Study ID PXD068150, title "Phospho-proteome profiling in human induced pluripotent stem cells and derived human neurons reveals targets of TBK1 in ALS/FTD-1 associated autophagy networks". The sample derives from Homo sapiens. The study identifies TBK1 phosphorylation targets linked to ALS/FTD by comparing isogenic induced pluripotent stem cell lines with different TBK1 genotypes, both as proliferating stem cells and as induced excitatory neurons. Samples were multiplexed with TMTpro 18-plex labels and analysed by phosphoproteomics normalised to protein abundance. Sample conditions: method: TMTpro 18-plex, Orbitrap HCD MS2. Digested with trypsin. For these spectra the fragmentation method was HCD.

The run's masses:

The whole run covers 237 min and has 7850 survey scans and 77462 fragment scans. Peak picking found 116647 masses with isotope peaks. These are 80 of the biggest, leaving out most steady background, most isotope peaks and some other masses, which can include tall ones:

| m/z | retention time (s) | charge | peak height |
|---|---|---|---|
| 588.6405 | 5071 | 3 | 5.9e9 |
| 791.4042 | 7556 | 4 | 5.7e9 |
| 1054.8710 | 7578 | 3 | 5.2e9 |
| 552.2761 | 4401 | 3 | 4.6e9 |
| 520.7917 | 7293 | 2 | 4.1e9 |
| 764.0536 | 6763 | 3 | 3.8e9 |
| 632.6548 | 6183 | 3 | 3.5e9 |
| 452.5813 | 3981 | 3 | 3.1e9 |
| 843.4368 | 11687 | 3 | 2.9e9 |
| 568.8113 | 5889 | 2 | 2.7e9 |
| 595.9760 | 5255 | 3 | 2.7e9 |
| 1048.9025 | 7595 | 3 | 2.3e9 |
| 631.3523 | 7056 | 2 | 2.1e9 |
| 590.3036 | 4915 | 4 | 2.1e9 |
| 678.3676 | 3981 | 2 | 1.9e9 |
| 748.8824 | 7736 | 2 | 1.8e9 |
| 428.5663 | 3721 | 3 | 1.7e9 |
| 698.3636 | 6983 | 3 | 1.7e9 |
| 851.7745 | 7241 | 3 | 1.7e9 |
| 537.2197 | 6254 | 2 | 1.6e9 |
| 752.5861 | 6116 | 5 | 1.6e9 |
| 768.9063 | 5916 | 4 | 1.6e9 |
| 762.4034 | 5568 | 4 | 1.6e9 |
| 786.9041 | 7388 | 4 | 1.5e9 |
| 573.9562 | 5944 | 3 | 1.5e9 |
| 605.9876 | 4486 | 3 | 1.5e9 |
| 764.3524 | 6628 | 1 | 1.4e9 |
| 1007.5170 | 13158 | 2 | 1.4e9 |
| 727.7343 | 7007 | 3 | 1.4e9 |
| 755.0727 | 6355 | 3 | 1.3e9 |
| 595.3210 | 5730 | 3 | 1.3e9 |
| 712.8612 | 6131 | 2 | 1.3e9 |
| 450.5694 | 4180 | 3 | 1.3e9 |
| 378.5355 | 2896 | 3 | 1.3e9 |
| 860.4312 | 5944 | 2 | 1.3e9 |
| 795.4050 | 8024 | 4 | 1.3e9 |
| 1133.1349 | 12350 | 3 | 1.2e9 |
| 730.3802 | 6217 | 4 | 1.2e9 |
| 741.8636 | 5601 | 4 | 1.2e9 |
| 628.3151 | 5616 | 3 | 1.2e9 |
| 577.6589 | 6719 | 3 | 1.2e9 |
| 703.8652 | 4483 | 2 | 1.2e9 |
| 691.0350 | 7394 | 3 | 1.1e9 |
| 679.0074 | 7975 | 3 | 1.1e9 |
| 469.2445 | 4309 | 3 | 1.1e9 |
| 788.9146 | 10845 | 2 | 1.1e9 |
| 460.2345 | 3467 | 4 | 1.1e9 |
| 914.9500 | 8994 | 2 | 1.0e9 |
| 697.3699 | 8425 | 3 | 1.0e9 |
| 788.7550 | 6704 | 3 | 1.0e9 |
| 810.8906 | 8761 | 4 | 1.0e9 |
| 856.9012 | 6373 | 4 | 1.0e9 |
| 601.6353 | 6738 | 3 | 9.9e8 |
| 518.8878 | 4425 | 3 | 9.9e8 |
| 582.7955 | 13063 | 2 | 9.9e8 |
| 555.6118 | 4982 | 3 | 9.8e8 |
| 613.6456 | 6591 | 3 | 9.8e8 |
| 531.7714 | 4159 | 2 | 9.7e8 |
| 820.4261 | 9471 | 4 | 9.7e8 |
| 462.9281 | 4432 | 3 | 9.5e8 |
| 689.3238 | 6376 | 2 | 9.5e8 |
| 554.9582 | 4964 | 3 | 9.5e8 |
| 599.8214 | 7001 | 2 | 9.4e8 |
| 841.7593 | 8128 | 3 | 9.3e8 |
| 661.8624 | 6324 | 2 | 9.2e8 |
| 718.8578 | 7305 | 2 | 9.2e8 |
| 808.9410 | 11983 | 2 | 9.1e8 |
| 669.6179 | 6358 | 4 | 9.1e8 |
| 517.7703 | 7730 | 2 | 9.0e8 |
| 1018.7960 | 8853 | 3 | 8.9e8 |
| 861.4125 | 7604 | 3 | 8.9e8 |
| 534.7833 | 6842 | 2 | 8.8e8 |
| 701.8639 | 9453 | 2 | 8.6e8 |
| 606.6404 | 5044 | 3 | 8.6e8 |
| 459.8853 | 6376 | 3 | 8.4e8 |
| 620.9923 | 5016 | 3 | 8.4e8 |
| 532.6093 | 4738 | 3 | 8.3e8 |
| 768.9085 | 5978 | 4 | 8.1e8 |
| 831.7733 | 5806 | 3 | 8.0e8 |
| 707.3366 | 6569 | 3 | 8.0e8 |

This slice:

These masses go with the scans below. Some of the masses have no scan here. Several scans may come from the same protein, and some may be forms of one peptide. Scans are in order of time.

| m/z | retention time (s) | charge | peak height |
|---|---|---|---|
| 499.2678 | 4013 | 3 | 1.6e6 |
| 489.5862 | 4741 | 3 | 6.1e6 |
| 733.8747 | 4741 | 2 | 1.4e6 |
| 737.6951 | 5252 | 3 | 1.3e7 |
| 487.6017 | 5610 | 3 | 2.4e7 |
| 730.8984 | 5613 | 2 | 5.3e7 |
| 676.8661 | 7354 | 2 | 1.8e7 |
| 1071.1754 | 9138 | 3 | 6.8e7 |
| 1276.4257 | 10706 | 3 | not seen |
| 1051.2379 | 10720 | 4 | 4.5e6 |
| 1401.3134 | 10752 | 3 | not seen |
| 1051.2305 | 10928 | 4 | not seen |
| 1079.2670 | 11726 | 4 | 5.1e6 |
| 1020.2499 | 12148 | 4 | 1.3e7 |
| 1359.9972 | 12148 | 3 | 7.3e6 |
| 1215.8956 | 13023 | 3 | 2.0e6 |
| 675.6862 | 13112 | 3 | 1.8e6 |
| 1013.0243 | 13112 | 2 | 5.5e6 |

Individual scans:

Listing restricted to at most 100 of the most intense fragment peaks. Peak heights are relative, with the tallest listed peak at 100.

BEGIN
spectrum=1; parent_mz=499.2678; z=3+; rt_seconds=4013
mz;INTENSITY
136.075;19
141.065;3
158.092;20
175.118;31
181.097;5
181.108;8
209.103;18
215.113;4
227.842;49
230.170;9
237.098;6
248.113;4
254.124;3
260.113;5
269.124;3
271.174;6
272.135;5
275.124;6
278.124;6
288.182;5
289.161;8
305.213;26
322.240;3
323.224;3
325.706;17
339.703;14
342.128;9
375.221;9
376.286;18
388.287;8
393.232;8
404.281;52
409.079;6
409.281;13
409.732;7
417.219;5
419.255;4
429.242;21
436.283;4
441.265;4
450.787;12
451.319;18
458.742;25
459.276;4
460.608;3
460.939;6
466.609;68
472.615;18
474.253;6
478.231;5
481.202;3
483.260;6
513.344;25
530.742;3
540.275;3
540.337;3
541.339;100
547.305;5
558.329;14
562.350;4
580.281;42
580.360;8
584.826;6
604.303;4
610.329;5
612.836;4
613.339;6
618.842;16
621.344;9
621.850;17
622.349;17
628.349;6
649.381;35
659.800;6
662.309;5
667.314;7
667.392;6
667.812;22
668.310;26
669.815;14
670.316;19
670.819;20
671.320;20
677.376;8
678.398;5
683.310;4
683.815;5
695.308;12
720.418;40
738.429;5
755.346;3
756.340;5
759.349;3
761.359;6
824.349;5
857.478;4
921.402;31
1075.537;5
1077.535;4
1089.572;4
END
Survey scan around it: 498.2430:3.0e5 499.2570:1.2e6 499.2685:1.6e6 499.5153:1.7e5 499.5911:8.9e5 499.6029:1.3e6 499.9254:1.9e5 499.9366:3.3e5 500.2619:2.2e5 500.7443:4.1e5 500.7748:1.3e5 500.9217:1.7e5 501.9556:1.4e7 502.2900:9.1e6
Fragment assignments:
b2^2	271.17
intact tag	305.21
b3^2	339.70
b4^2	375.22
a1	376.29
b1	404.28
b5-H3PO4^2	409.73
y5-H3PO4^2	429.24
y1	451.32
precursor-H3PO4^3	466.61
b6-H3PO4^2	474.25
y5^2	478.23
a2	513.34
b2	541.34
y2-H2O	562.35
y2	580.36
y3-H3PO4	649.38
b3	678.40
y4-H3PO4	720.42
y5-H3PO4	857.48
Top hit: [TMTpro]-VHHAS[Phospho]EK[TMTpro] (prob. 0.99)
Further peaks fit a co-eluting peptide: [TMTpro]-NRPEDYQGGR (3+), giving y1 175.12, y3 289.16, y4 417.22, y5 580.28, y6 695.31, y7 824.35, y8 921.40

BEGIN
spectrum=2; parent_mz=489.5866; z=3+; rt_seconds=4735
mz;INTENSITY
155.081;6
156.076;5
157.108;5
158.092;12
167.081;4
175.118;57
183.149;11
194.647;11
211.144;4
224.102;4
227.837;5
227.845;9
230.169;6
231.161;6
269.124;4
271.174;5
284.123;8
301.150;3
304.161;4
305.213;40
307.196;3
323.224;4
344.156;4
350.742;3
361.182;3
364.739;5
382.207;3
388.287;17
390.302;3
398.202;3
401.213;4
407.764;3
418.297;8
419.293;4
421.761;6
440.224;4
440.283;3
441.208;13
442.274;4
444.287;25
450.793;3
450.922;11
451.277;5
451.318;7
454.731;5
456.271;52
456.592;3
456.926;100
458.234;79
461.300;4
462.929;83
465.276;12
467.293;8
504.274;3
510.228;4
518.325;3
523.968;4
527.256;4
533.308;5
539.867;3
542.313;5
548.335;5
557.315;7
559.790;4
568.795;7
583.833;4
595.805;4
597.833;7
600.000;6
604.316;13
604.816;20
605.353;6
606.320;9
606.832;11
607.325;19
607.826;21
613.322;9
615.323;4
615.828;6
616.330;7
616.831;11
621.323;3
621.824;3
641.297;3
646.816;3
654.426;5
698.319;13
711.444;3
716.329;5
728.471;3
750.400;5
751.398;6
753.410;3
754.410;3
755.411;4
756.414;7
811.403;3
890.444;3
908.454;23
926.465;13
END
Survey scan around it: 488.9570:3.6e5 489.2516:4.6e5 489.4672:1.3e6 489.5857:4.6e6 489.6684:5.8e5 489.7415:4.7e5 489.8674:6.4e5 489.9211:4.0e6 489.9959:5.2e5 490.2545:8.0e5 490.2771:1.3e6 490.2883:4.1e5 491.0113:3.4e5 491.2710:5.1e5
Fragment assignments:
internal-PG	155.08
y1-H2O	157.11
y1-NH3	158.09
y1	175.12
internal-PL-CO	183.15
internal-PL	211.14
b1^2	231.16
b2-NH3^2	271.17
internal-PGE	284.12
y2	304.16
intact tag	305.21
y3-NH3	344.16
y3	361.18
b4^2	364.74
internal-PLGN	382.21
b5^2	421.76
y4-H2O	440.22
y4-NH3	441.21
y9-H3PO4^2	454.73
b6-H3PO4^2	456.27
precursor-H3PO4^3	456.93
y4	458.23
y5-H3PO4	527.26
b8-H3PO4^2	533.31
b9-H3PO4^2	597.83
y6-H3PO4	641.30
b9^2	646.82
b3-NH3	654.43
y7-H3PO4	698.32
b4-NH3	711.44
b4	728.47
y8-H3PO4	811.40
y9-H3PO4	908.45
Top hit: [TMTpro]-RPLGNS[Phospho]PGER (prob. 0.99)

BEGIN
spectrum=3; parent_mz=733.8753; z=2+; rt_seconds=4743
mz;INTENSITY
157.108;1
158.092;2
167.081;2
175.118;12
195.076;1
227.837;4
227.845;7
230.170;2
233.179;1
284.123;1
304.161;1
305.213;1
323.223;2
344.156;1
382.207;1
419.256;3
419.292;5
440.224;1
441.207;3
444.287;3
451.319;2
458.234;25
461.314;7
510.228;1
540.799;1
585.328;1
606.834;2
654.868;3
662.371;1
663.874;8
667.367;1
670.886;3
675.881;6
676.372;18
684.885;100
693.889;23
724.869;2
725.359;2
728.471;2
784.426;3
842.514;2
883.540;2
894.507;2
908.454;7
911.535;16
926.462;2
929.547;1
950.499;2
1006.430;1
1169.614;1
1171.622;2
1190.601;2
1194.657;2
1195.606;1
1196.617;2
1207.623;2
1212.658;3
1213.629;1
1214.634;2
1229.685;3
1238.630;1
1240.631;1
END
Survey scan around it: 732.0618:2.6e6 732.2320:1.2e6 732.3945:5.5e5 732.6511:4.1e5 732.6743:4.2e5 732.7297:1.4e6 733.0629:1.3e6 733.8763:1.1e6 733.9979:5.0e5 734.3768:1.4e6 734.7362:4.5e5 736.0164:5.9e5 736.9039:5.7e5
The same neutral mass as scan 2, in a different charge state and at about the same time. The peaks in common include that scan's b4, y1, y2 and y4.
Fragment assignments:
y1-H2O	157.11
y1-NH3	158.09
y1	175.12
internal-PGE	284.12
y2	304.16
intact tag	305.21
y3-NH3	344.16
internal-PLGN	382.21
y4-H2O	440.22
y4-NH3	441.21
y4	458.23
b1	461.31
precursor-H3PO4^2	684.89
precursor-H2O^2	724.87
precursor-NH3^2	725.36
b4	728.47
b5	842.51
y9-H3PO4	908.45
b6-H3PO4	911.54
y9	1006.43
b9-H3PO4	1194.66
Top hit: [TMTpro]-RPLGNS[Phospho]PGER (prob. 0.99)

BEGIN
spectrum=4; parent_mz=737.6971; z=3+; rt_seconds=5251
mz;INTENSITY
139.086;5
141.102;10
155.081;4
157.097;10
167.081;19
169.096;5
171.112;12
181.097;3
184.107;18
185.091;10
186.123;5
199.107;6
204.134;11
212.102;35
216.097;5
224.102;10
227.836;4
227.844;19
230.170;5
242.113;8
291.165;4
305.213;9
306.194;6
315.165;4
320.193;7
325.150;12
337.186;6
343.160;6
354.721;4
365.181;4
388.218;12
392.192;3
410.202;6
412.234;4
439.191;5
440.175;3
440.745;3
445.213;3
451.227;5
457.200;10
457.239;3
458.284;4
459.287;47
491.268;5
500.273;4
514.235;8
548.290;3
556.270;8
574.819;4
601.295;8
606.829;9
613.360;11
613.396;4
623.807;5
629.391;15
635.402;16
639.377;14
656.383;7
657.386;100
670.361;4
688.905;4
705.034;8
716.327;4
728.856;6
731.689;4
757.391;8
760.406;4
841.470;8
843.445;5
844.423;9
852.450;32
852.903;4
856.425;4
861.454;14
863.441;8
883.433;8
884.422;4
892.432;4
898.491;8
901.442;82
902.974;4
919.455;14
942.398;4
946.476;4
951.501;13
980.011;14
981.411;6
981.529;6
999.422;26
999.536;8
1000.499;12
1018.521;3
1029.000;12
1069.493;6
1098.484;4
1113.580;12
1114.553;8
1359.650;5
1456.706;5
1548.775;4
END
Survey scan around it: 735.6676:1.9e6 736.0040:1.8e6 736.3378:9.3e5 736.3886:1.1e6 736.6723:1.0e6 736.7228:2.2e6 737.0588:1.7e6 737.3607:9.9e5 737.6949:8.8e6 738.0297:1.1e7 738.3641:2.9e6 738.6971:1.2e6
Fragment assignments: none
Top hit: no reliable match

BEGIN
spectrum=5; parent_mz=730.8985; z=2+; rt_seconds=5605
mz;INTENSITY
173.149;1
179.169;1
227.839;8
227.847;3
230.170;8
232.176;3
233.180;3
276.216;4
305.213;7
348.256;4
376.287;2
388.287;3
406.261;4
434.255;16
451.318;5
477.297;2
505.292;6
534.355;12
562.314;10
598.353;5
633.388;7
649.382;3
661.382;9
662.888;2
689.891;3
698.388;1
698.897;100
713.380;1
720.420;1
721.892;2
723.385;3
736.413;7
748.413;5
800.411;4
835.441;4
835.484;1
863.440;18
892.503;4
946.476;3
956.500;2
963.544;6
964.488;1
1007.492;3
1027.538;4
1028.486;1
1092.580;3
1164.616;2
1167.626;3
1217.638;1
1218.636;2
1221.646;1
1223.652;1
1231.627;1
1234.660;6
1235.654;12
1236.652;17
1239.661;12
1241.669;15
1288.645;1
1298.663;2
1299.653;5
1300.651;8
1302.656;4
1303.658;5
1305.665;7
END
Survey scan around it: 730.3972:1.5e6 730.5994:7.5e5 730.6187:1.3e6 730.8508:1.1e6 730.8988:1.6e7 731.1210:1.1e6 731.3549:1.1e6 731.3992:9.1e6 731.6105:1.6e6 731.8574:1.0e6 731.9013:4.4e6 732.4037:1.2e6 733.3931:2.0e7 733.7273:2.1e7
Fragment assignments:
intact tag	305.21
a1	406.26
b1	434.26
y1	451.32
a2	477.30
b2	505.29
y2-CH4SO	534.36
b3	562.31
y2	598.35
a4	633.39
y3-CH4SO	649.38
b4	661.38
precursor-CH4SO^2	698.90
y3	713.38
a5	720.42
precursor-H2O^2	721.89
y4-CH4SO	736.41
b5	748.41
y4	800.41
a6	835.44
y5-CH4SO	835.48
b6	863.44
y6-CH4SO	892.50
b7-CH4SO	946.48
y6	956.50
y7-CH4SO	963.54
y7	1027.54
Top hit: [TMTpro]-EAGVSDM[Oxidation]K[TMTpro] (prob. 0.99)

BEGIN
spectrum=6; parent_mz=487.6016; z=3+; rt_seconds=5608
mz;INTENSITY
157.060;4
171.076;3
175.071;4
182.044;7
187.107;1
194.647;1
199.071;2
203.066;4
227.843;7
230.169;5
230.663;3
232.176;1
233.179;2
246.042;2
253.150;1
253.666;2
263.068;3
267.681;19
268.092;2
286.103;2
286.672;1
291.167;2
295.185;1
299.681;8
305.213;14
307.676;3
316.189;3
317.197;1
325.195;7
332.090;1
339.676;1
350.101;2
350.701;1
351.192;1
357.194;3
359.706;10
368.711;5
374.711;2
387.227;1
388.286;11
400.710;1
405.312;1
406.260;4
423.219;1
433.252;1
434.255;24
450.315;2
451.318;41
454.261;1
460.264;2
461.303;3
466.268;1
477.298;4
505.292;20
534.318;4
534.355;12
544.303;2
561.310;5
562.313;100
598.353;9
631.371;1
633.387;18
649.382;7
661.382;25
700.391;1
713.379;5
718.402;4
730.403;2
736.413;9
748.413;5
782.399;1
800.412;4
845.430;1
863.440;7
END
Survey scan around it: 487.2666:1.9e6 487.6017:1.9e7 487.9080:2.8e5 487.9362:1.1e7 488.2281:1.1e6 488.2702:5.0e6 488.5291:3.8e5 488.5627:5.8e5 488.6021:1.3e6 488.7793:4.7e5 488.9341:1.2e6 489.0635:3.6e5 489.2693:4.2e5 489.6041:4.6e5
Same neutral mass as scan 5, in a different charge state and at about the same time. Shared peaks include scan 5's b3, b4, b5, b6, y1, y2, y3 and y4.
Fragment assignments:
internal-SD-CO	175.07
internal-VS	187.11
internal-SD	203.07
internal-DM[Oxidation]	263.07
y2-CH4SO^2	267.68
y2-NH3^2	291.17
y2^2	299.68
intact tag	305.21
y3-CH4SO^2	325.20
internal-SDM[Oxidation]-H2O	332.09
internal-SDM[Oxidation]	350.10
y3^2	357.19
y4-CH4SO^2	368.71
y4^2	400.71
a1	406.26
b1	434.26
y1	451.32
precursor-CH4SO^3	466.27
a2	477.30
b2	505.29
a3	534.32
y2-CH4SO	534.36
b3-H2O	544.30
b3	562.31
y2	598.35
a4	633.39
y3-CH4SO	649.38
b4	661.38
y3	713.38
b5-H2O	730.40
y4-CH4SO	736.41
b5	748.41
y4-H2O	782.40
y4	800.41
b6-H2O	845.43
b6	863.44
Top hit: [TMTpro]-EAGVSDM[Oxidation]K[TMTpro] (prob. 0.99)

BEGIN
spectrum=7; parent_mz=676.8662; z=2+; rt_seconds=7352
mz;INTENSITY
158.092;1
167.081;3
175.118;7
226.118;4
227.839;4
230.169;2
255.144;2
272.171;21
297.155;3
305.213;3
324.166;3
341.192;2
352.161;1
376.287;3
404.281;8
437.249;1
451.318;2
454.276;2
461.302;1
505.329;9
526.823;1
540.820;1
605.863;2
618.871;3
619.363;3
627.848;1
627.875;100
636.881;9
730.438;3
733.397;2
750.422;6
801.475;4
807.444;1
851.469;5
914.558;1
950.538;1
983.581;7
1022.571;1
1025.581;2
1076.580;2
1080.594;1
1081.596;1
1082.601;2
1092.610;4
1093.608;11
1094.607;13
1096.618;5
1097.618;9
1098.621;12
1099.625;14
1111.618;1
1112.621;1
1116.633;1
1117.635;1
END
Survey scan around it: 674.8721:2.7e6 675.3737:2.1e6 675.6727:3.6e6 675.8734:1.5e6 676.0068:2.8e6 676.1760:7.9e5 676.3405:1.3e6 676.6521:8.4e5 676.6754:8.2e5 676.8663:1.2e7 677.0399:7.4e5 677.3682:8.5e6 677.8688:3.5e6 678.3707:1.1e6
Fragment assignments:
y1-NH3	158.09
y1	175.12
internal-PQ	226.12
y2-NH3	255.14
y2	272.17
internal-PQA	297.16
intact tag	305.21
y3-H3PO4	341.19
a1	376.29
b1	404.28
y4-H3PO4	454.28
b2	505.33
precursor-H3PO4^2	627.88
b4	730.44
y7-H3PO4	750.42
b5	801.48
y8-H3PO4	851.47
b6	914.56
b7-H3PO4	983.58
Top hit: [TMTpro]-VTPQAIS[Phospho]PR (prob. 0.99)

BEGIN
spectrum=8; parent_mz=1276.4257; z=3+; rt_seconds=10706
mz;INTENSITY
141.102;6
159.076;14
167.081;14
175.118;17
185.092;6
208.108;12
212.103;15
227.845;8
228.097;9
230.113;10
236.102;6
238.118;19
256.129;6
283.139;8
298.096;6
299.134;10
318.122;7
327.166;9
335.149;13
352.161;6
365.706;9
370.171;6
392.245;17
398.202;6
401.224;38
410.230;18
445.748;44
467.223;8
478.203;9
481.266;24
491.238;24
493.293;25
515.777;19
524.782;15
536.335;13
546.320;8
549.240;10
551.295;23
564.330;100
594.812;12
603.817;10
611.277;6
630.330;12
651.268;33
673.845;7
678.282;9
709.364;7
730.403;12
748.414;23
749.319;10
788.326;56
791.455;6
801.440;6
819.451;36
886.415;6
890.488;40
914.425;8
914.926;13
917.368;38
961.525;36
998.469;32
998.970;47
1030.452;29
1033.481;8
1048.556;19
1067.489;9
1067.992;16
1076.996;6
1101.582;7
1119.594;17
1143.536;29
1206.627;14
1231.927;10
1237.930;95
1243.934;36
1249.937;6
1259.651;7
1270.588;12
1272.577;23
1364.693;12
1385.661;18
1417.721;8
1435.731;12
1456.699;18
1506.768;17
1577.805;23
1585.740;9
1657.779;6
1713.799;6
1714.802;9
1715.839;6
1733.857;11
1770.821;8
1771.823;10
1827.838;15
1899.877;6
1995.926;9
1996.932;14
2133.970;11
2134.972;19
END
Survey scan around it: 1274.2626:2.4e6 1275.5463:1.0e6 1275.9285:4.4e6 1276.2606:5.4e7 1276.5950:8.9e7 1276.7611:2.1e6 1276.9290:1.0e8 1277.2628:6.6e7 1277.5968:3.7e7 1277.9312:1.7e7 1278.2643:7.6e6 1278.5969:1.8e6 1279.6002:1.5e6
Fragment assignments:
y1	175.12
y7^2	401.22
y10^2	551.30
y11^2	594.81
y7	801.44
y10	1101.58
Top hit: [TMTpro]-K[TMTpro]K[TMTpro]PLPWLGGTRAPPQPSGSRPDTVTLR at M+2 (prob. 0.55) or [TMTpro]-SSLK[TMTpro]PPTVSEESEVAIK[TMTpro]PSK[TMTpro]GQRR (prob. 0.15) or other (prob. 0.30)
More than one peptide fits the precursor and some of the fragments.

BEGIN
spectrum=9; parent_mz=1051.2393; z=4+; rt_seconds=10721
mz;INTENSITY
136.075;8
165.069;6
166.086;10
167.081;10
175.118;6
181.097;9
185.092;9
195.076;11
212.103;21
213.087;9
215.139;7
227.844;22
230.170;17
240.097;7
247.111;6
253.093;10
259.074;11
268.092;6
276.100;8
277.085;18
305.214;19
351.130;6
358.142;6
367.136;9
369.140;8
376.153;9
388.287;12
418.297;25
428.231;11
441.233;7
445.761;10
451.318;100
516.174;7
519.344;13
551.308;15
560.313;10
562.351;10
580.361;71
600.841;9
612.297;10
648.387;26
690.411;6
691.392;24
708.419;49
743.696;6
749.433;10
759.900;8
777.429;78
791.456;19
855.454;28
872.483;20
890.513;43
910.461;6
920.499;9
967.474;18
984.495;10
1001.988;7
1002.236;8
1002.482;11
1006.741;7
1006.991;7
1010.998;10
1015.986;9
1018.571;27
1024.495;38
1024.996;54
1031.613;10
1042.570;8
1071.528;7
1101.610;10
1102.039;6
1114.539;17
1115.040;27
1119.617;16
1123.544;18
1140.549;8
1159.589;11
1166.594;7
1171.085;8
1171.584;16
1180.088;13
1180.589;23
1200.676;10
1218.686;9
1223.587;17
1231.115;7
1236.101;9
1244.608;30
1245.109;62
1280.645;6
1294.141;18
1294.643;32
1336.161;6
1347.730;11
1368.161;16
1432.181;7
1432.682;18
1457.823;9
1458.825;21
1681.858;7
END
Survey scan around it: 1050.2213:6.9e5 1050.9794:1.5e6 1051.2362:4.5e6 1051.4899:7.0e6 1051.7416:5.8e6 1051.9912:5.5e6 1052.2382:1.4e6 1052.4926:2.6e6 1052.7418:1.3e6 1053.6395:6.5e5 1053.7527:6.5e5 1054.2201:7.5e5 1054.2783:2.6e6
Fragment assignments:
immonium Y	136.08
internal-NP	212.10
internal-TL	215.14
internal-VM[Oxidation]	247.11
internal-HD	253.09
internal-M[Oxidation]E-H2O	259.07
internal-M[Oxidation]Q	276.10
internal-M[Oxidation]E	277.09
intact tag	305.21
internal-EVM[Oxidation]-H2O	358.14
internal-HDN	367.14
internal-EVM[Oxidation]	376.15
b1	418.30
y4^2	428.23
internal-PTLE	441.23
y1	451.32
b2	519.34
y2-H2O	562.35
y2	580.36
b3	648.39
y3-H2O	690.41
y3-NH3	691.39
y3	708.42
a4	749.43
b4	777.43
y4-CH4SO	791.46
y4	855.45
b5	890.51
y5-CH4SO	920.50
b14^2	967.47
y5	984.50
b15-NH3^2	1015.99
b6	1018.57
b15^2	1024.50
b15^2 M+1	1025.00
y6	1071.53
b7-H2O	1101.61
b17-H2O^2	1114.54
b17-NH3^2	1115.04
b7	1119.62
b17^2	1123.54
y7-H3PO4	1140.55
b18-H2O^2	1171.09
b18-NH3^2	1171.58
b18^2	1180.09
b18^2 M+1	1180.59
b8-H2O	1200.68
b8	1218.69
b19-NH3^2	1236.10
b19^2	1244.61
b19^2 M+1	1245.11
b20^2	1294.14
b20^2 M+1	1294.64
b9	1347.73
b22^2	1432.18
b22^2 M+1	1432.68
b12	1681.86
Top hit: [TMTpro]-LTEELQTVENGYHDNPTLEVM[Oxidation]ETS[Phospho]SEM[Oxidation]QEK[TMTpro] (prob. 0.80) or [TMTpro]-LTEELQTVENGYHDNPTLEVM[Oxidation]ET[Phospho]SSEM[Oxidation]QEK[TMTpro] (prob. 0.10) or [TMTpro]-LTEELQTVENGYHDNPTLEVM[Oxidation]ETSS[Phospho]EM[Oxidation]QEK[TMTpro] (prob. 0.05)
Positional isomers that this scan does not fully resolve.

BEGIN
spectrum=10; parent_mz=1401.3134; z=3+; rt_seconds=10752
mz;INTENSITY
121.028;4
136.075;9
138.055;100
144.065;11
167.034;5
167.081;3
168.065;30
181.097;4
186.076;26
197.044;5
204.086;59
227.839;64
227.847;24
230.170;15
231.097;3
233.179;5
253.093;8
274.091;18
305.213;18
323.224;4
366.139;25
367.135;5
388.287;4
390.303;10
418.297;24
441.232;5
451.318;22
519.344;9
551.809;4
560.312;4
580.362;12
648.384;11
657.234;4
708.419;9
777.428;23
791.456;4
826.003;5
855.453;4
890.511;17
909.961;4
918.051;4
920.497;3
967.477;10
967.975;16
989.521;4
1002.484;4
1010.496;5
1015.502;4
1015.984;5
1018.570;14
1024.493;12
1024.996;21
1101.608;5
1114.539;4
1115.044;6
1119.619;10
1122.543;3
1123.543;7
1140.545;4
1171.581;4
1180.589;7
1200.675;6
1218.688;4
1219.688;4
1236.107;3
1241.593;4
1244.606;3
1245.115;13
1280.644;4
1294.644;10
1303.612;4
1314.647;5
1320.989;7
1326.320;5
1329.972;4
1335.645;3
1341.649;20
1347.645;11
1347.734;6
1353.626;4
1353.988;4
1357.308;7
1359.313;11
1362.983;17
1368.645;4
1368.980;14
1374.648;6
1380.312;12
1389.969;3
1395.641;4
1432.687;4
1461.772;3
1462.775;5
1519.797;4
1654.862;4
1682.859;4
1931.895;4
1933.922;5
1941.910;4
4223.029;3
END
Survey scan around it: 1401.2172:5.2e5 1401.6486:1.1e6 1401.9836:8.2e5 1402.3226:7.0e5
Fragment assignments:
immonium Y	136.08
intact tag	305.21
internal-HDN	367.14
a1	390.30
b1	418.30
internal-PTLE	441.23
y1	451.32
b2	519.34
y2	580.36
b3	648.38
y3	708.42
b4	777.43
y4-CH4SO	791.46
y4	855.45
b5	890.51
b13^2	909.96
y5-CH4SO	920.50
b14^2	967.48
b14^2 M+1	967.98
b15-NH3^2	1015.98
b6	1018.57
b15^2	1024.49
b15^2 M+1	1025.00
b7-H2O	1101.61
b17-H2O^2	1114.54
b17-H2O^2 M+1	1115.04
b7	1119.62
b17^2	1123.54
y7-H3PO4	1140.55
b18-NH3^2	1171.58
b8-H2O	1200.68
b8	1218.69
b8 M+1	1219.69
y8-H3PO4	1241.59
b19^2	1244.61
b9	1347.73
precursor-H3PO4^3	1368.65
precursor-H3PO4^3 M+1	1368.98
precursor-NH3^3	1395.64
b10	1461.77
b10 M+1	1462.78
b14	1933.92
Top hit: [TMTpro]-LTEELQTVENGYHDNPTLEVM[Oxidation]ETSS[Phospho]EM[Oxidation]QEK[TMTpro] (prob. 0.50) or [TMTpro]-LTEELQTVENGYHDNPTLEVM[Oxidation]ETS[Phospho]SEM[Oxidation]QEK[TMTpro] (prob. 0.45)
Positional isomers that this scan does not fully resolve.

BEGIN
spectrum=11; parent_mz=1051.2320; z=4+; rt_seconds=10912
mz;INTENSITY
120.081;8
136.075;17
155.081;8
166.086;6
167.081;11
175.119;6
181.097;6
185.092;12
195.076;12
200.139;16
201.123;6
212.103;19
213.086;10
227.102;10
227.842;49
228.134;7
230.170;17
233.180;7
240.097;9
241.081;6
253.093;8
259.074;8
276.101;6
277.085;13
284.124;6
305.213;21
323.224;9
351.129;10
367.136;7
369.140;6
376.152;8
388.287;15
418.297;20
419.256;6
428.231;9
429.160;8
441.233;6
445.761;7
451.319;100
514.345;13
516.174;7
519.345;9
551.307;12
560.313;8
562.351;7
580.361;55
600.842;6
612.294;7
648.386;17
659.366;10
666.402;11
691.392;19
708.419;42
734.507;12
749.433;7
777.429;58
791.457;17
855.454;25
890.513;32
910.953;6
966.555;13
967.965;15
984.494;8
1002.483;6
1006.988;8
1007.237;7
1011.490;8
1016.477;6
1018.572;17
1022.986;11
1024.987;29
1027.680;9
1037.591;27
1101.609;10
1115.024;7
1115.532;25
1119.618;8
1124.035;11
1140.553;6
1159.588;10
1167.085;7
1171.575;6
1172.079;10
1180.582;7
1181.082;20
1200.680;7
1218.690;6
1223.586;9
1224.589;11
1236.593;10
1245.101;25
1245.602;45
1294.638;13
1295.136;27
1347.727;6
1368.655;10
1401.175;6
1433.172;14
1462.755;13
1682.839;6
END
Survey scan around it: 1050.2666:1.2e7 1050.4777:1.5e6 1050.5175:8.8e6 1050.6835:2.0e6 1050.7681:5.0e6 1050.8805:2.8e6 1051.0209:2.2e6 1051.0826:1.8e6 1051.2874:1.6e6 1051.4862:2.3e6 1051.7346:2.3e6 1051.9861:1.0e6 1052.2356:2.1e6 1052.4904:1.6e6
Fragment assignments:
immonium Y	136.08
intact tag	305.21
internal-HDN	367.14
internal-EVM[Oxidation]	376.15
b1	418.30
y4^2	428.23
internal-PTLE	441.23
y1	451.32
b2	519.35
y2-H2O	562.35
y2	580.36
b3	648.39
y3-NH3	691.39
y3	708.42
a4	749.43
b4	777.43
y4-CH4SO	791.46
y4	855.45
b5	890.51
y5	984.49
b6	1018.57
b7-H2O	1101.61
b17-NH3^2	1115.02
b7	1119.62
y7-H3PO4	1140.55
b18-NH3^2	1171.58
b18-NH3^2 M+1	1172.08
b8-H2O	1200.68
b8	1218.69
b9	1347.73
Top hit: [TMTpro]-LTEELQTVENGYHDNPTLEVM[Oxidation]ETS[Phospho]SEM[Oxidation]QEK[TMTpro] (prob. 0.40) or [TMTpro]-LTEELQTVENGYHDNPTLEVM[Oxidation]ETSS[Phospho]EM[Oxidation]QEK[TMTpro] (prob. 0.30) or [TMTpro]-LTEELQTVENGYHDNPT[Phospho]LEVM[Oxidation]ETSSEM[Oxidation]QEK[TMTpro] (prob. 0.10) or [TMTpro]-LTEELQTVENGYHDNPTLEVM[Oxidation]ET[Phospho]SSEM[Oxidation]QEK[TMTpro] (prob. 0.05)
Positional isomers that this scan does not fully resolve.

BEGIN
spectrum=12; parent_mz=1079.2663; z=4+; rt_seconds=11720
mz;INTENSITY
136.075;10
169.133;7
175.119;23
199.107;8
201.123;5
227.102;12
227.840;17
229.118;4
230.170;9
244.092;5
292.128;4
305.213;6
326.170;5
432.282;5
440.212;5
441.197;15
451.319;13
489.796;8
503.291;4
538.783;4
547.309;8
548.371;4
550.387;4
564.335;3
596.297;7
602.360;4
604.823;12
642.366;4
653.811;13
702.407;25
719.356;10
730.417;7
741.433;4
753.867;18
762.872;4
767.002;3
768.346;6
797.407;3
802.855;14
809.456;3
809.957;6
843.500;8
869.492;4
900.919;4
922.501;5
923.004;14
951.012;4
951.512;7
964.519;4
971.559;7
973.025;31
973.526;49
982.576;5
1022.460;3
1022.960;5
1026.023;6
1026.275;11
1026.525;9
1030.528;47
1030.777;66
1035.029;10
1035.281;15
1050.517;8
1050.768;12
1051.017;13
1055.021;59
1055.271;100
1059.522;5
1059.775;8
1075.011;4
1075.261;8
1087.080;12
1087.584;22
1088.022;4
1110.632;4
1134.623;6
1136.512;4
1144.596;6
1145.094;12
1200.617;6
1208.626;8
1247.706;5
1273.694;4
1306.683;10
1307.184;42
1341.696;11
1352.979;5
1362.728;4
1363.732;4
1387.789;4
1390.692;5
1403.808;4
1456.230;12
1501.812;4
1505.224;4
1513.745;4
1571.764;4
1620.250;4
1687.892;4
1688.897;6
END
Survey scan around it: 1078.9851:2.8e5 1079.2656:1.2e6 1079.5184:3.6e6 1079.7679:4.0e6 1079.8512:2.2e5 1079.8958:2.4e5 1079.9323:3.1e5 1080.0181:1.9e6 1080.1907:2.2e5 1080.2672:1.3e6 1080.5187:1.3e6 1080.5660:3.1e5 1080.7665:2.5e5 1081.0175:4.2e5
Fragment assignments:
immonium Y	136.08
y1	175.12
intact tag	305.21
internal-PEV	326.17
b3-H3PO4^2	432.28
internal-PVQD	440.21
internal-PEVD	441.20
b4-H3PO4^2	489.80
b4^2	538.78
b5-H3PO4^2	547.31
y9^2	564.34
b5^2	596.30
b6-H3PO4^2	604.82
y5-NH3	642.37
b6^2	653.81
y11^2	702.41
b9-H3PO4^2	719.36
y6-NH3	741.43
b9^2	768.35
b10-H3PO4^2	802.86
y13^2	809.46
y13^2 M+1	809.96
y7-NH3	869.49
b12-H3PO4^2	900.92
y15^2	922.50
y16-NH3^2	964.52
y16^2	973.03
y16^2 M+1	973.53
y8-NH3	982.58
b14-H3PO4^2	1022.46
b14-H3PO4^2 M+1	1022.96
precursor-NH3^4	1075.01
precursor-NH3^4 M+1	1075.26
y18^2	1087.08
y18^2 M+1	1087.58
y9-NH3	1110.63
b16-H3PO4^2	1136.51
y19^2	1144.60
y19^2 M+1	1145.09
y20^2	1208.63
y10-NH3	1273.69
y22^2	1306.68
y11	1403.81
y12-NH3	1501.81
Top hit: [TMTpro]-K[TMTpro]GS[Phospho]DDDGGDS[Phospho]PVQDIDTPEVDLYQLQVNTLRR (prob. 0.99)

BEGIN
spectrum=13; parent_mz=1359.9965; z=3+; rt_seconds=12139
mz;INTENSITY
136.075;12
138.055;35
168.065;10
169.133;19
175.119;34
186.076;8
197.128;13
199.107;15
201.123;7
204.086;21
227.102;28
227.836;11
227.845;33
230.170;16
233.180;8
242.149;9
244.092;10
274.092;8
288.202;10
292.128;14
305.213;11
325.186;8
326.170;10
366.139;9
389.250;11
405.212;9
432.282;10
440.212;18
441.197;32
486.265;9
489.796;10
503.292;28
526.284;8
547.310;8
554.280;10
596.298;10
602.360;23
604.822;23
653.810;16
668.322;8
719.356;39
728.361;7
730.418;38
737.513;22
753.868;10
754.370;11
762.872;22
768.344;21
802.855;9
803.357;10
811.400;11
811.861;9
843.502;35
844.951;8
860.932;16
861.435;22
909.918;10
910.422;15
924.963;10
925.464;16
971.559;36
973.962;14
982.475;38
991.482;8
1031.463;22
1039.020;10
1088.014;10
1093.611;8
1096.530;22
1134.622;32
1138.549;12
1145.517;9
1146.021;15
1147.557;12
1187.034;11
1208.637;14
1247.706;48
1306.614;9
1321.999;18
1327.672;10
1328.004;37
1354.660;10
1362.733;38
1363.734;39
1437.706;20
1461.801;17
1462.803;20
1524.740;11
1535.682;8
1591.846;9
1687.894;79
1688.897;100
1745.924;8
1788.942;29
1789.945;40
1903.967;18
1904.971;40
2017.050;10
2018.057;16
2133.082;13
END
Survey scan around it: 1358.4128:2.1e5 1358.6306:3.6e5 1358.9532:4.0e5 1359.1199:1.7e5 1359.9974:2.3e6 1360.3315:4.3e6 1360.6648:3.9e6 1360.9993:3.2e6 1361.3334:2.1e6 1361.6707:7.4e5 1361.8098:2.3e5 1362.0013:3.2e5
Relative to scan 12, the neutral mass is about 236.07 Da lighter. Shared peaks include that scan's b5^2, b6^2, b9^2 and y1.
Fragment assignments:
immonium Y	136.08
internal-PV-CO	169.13
y1	175.12
internal-PV	197.13
internal-TP	199.11
internal-PE	227.10
internal-QL	242.15
internal-QD	244.09
y2	288.20
internal-YQ	292.13
intact tag	305.21
internal-PVQ	325.19
internal-PEV	326.17
y3	389.25
internal-LYQ	405.21
b3-H3PO4^2	432.28
internal-PVQD	440.21
internal-PEVD	441.20
y4-NH3	486.27
b4-H3PO4^2	489.80
y4	503.29
b5-H3PO4^2	547.31
internal-PEVDL	554.28
b5^2	596.30
y5	602.36
b6-H3PO4^2	604.82
b6^2	653.81
internal-PVQDID	668.32
b9-H3PO4^2	719.36
y6	730.42
b1	737.51
b10-H3PO4^2	762.87
b9^2	768.34
b10-H2O^2	802.86
b10-H2O^2 M+1	803.36
b11-H3PO4^2	811.40
b10^2	811.86
y7	843.50
b12-H3PO4^2	860.93
b12-H3PO4^2 M+1	861.44
b12^2	909.92
b12^2 M+1	910.42
b13-H3PO4^2	924.96
b13-H3PO4^2 M+1	925.46
y8	971.56
b14-H3PO4^2	982.48
b14^2	1031.46
b15-H3PO4^2	1039.02
b15^2	1088.01
b5-H3PO4	1093.61
b16-H3PO4^2	1096.53
y9	1134.62
b16^2	1145.52
b16^2 M+1	1146.02
b17-H2O^2	1187.03
b6-H3PO4	1208.64
y10	1247.71
b6	1306.61
y11	1362.73
y11 M+1	1363.73
b9-H3PO4	1437.71
y12	1461.80
y12 M+1	1462.80
b10-H3PO4	1524.74
b9	1535.68
y14	1687.89
y14 M+1	1688.90
y15	1788.94
y15 M+1	1789.95
y16	1903.97
y16 M+1	1904.97
y17	2017.05
y17 M+1	2018.06
Top hit: [TMTpro]-K[TMTpro]GS[Phospho]DDDGGDSPVQDIDTPEVDLYQLQVNTLR (prob. 0.99)

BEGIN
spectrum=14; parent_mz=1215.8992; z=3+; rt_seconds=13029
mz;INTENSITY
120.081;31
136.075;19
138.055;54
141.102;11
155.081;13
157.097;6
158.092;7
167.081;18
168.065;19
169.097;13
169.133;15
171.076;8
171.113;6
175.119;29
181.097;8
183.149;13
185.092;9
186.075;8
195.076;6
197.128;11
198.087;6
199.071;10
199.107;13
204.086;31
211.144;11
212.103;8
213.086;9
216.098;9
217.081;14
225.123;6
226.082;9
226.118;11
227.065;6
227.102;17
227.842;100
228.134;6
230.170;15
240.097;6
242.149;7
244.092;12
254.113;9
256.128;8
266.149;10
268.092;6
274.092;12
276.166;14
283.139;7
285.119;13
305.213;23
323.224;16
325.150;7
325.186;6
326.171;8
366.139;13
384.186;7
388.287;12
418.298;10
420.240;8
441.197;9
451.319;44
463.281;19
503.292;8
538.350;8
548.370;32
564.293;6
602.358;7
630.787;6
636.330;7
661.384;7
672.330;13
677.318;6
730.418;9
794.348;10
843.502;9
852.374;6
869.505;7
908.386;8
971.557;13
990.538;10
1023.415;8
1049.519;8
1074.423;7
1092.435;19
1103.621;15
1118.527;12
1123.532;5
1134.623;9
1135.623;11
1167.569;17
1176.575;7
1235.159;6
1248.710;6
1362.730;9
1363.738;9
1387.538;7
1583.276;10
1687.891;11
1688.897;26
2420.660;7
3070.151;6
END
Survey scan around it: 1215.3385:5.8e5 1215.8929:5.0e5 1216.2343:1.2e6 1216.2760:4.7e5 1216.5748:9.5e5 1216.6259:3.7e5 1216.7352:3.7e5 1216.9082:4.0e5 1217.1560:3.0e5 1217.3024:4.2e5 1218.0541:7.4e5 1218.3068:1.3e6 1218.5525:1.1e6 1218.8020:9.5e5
Relative to scan 13, the neutral mass is about 432.29 Da lighter. Recurring here: that scan's y4, y5, y6, y7, y8, y9, y11 and y14.
Fragment assignments:
immonium Y	136.08
y1-NH3	158.09
y1	175.12
intact tag	305.21
y4	503.29
b3	564.29
y5	602.36
y6	730.42
b5	794.35
y7	843.50
b7	908.39
y8	971.56
b8	1023.42
b9-H3PO4	1092.44
y9	1134.62
y9 M+1	1135.62
y11	1362.73
y11 M+1	1363.74
y14	1687.89
Top hit: [TMTpro]-GSDDDGGDS[Phospho]PVQDIDTPEVDLYQLQVNTLR (prob. 0.85) or other (prob. 0.15)

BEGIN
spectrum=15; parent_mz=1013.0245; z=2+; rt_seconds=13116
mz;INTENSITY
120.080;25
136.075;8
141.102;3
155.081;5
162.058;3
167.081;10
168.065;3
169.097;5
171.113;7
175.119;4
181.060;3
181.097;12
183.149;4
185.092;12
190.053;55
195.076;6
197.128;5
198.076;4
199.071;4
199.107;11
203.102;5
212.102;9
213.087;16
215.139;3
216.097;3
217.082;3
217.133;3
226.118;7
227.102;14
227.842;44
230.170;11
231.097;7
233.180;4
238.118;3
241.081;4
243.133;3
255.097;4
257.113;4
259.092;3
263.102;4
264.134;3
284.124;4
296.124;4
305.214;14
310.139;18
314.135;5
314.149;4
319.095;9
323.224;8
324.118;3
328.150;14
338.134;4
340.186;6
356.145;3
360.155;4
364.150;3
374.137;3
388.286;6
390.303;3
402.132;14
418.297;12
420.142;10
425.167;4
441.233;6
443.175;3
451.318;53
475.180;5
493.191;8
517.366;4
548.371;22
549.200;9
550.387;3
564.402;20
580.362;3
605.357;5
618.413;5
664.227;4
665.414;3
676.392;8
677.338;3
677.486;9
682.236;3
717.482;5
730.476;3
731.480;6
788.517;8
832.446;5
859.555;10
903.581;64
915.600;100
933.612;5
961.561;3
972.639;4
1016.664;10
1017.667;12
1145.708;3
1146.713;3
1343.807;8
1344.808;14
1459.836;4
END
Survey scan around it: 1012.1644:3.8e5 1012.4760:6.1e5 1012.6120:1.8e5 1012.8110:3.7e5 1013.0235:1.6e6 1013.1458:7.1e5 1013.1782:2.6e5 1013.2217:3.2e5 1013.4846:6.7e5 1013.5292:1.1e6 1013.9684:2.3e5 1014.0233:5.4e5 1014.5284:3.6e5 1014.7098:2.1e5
Fragment assignments:
immonium F	120.08
a1	162.06
b1	190.05
b2-CH4SO	255.10
internal-DPT-H2O	296.12
intact tag	305.21
internal-PTE-H2O	310.14
internal-DPT	314.14
b2	319.10
internal-PTE	328.15
internal-ELP	340.19
b3-CH4SO	356.15
internal-FDP	360.16
internal-TFD	364.15
b3-H2O	402.13
b3	420.14
internal-PTEL	441.23
internal-DPTE	443.18
y1	451.32
internal-ETFD	493.19
b4-H2O	549.20
y2	564.40
b5-H2O	664.23
y3	677.49
b5	682.24
y4-H2O	788.52
y5	903.58
y6	1016.66
y6 M+1	1017.67
y7	1145.71
y7 M+1	1146.71
y9	1343.81
Top hit: [Acetyl]-M[Oxidation]ETFDPTELPELLK[TMTpro] (prob. 0.99)

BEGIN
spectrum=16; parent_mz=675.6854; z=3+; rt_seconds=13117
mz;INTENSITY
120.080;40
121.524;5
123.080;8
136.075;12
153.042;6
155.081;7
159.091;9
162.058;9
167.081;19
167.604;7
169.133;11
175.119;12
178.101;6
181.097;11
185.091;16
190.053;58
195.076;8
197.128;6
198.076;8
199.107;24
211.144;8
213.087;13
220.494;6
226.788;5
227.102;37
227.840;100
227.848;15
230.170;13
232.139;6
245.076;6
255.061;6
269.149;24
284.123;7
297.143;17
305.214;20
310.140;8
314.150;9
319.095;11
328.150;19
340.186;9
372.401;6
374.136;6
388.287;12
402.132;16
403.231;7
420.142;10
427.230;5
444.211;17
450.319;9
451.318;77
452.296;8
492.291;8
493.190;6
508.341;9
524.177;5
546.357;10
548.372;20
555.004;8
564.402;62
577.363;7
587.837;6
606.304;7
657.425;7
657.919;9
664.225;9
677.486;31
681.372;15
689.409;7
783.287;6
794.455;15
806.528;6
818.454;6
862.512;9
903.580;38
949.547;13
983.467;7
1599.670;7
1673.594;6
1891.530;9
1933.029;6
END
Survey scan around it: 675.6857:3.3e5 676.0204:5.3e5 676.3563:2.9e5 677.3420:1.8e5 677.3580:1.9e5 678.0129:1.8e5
The same neutral mass as scan 15, at another charge and at about the same time. Recurring here: that scan's b1, b2, b3, y1, y2, y3 and y5.
Fragment assignments:
immonium F	120.08
a1	162.06
b1	190.05
intact tag	305.21
internal-PTE-H2O	310.14
b2	319.10
internal-PTE	328.15
internal-ELP	340.19
b3-H2O	402.13
b3	420.14
y1	451.32
y5^2	452.30
internal-ETFD	493.19
y2	564.40
b5-H2O	664.23
y3	677.49
y11-H2O^2	794.46
y4	806.53
y5	903.58
Top hit: [Acetyl]-M[Oxidation]ETFDPTELPELLK[TMTpro] (prob. 0.99)

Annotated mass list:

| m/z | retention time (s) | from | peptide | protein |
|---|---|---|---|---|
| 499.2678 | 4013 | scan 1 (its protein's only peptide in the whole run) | [TMTpro]-VHHAS[Phospho]EK[TMTpro] | FAM124A (rests on one peptide) |
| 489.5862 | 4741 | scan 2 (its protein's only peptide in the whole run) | [TMTpro]-RPLGNS[Phospho]PGER | ZNF3 (rests on one peptide) |
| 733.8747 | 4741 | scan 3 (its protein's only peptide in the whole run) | [TMTpro]-RPLGNS[Phospho]PGER | ZNF3 (rests on one peptide) |
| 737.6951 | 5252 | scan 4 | no label | - |
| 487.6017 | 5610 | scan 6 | [TMTpro]-EAGVSDM[Oxidation]K[TMTpro] | PODXL |
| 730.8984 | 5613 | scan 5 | [TMTpro]-EAGVSDM[Oxidation]K[TMTpro] | PODXL |
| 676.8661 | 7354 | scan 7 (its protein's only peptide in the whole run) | [TMTpro]-VTPQAIS[Phospho]PR | ARHGAP33 (rests on one peptide) |
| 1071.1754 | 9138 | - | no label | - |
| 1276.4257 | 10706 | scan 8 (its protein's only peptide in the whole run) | [TMTpro]-K[TMTpro]K[TMTpro]PLPWLGGTRAPPQPSGSRPDTVTLR at M+2 (uncertain) | ARHGAP33, if the peptide is right (rests on one peptide) |
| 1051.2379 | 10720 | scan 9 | [TMTpro]-LTEELQTVENGYHDNPTLEVM[Oxidation]ETS[Phospho]SEM[Oxidation]QEK[TMTpro] (site uncertain) | PODXL |
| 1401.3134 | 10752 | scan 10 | [TMTpro]-LTEELQTVENGYHDNPTLEVM[Oxidation]ETSS[Phospho]EM[Oxidation]QEK[TMTpro] (site uncertain) | PODXL |
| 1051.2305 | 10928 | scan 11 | [TMTpro]-LTEELQTVENGYHDNPTLEVM[Oxidation]ETS[Phospho]SEM[Oxidation]QEK[TMTpro] (site uncertain) | PODXL |
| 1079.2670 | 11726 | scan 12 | [TMTpro]-K[TMTpro]GS[Phospho]DDDGGDS[Phospho]PVQDIDTPEVDLYQLQVNTLRR | SAP30 |
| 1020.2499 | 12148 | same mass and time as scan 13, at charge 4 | [TMTpro]-K[TMTpro]GS[Phospho]DDDGGDSPVQDIDTPEVDLYQLQVNTLR | SAP30 |
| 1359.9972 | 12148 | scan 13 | [TMTpro]-K[TMTpro]GS[Phospho]DDDGGDSPVQDIDTPEVDLYQLQVNTLR | SAP30 |
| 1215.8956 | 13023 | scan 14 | [TMTpro]-GSDDDGGDS[Phospho]PVQDIDTPEVDLYQLQVNTLR | SAP30 |
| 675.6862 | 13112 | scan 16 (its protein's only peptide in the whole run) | [Acetyl]-M[Oxidation]ETFDPTELPELLK[TMTpro] | PRIM1 (rests on one peptide) |
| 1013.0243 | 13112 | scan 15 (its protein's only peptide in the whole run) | [Acetyl]-M[Oxidation]ETFDPTELPELLK[TMTpro] | PRIM1 (rests on one peptide) |

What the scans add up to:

- Scans 5, 6, 9, 10 and 11: 2 peptides of Podocalyxin (PODXL, O00592). These scans cover residues 437-444 and 496-525 of its 558 residues.
- Scans 12, 13 and 14: 3 peptides of Histone deacetylase complex subunit SAP30 (SAP30, O75446). These scans cover residues 129-160 of its 220 residues.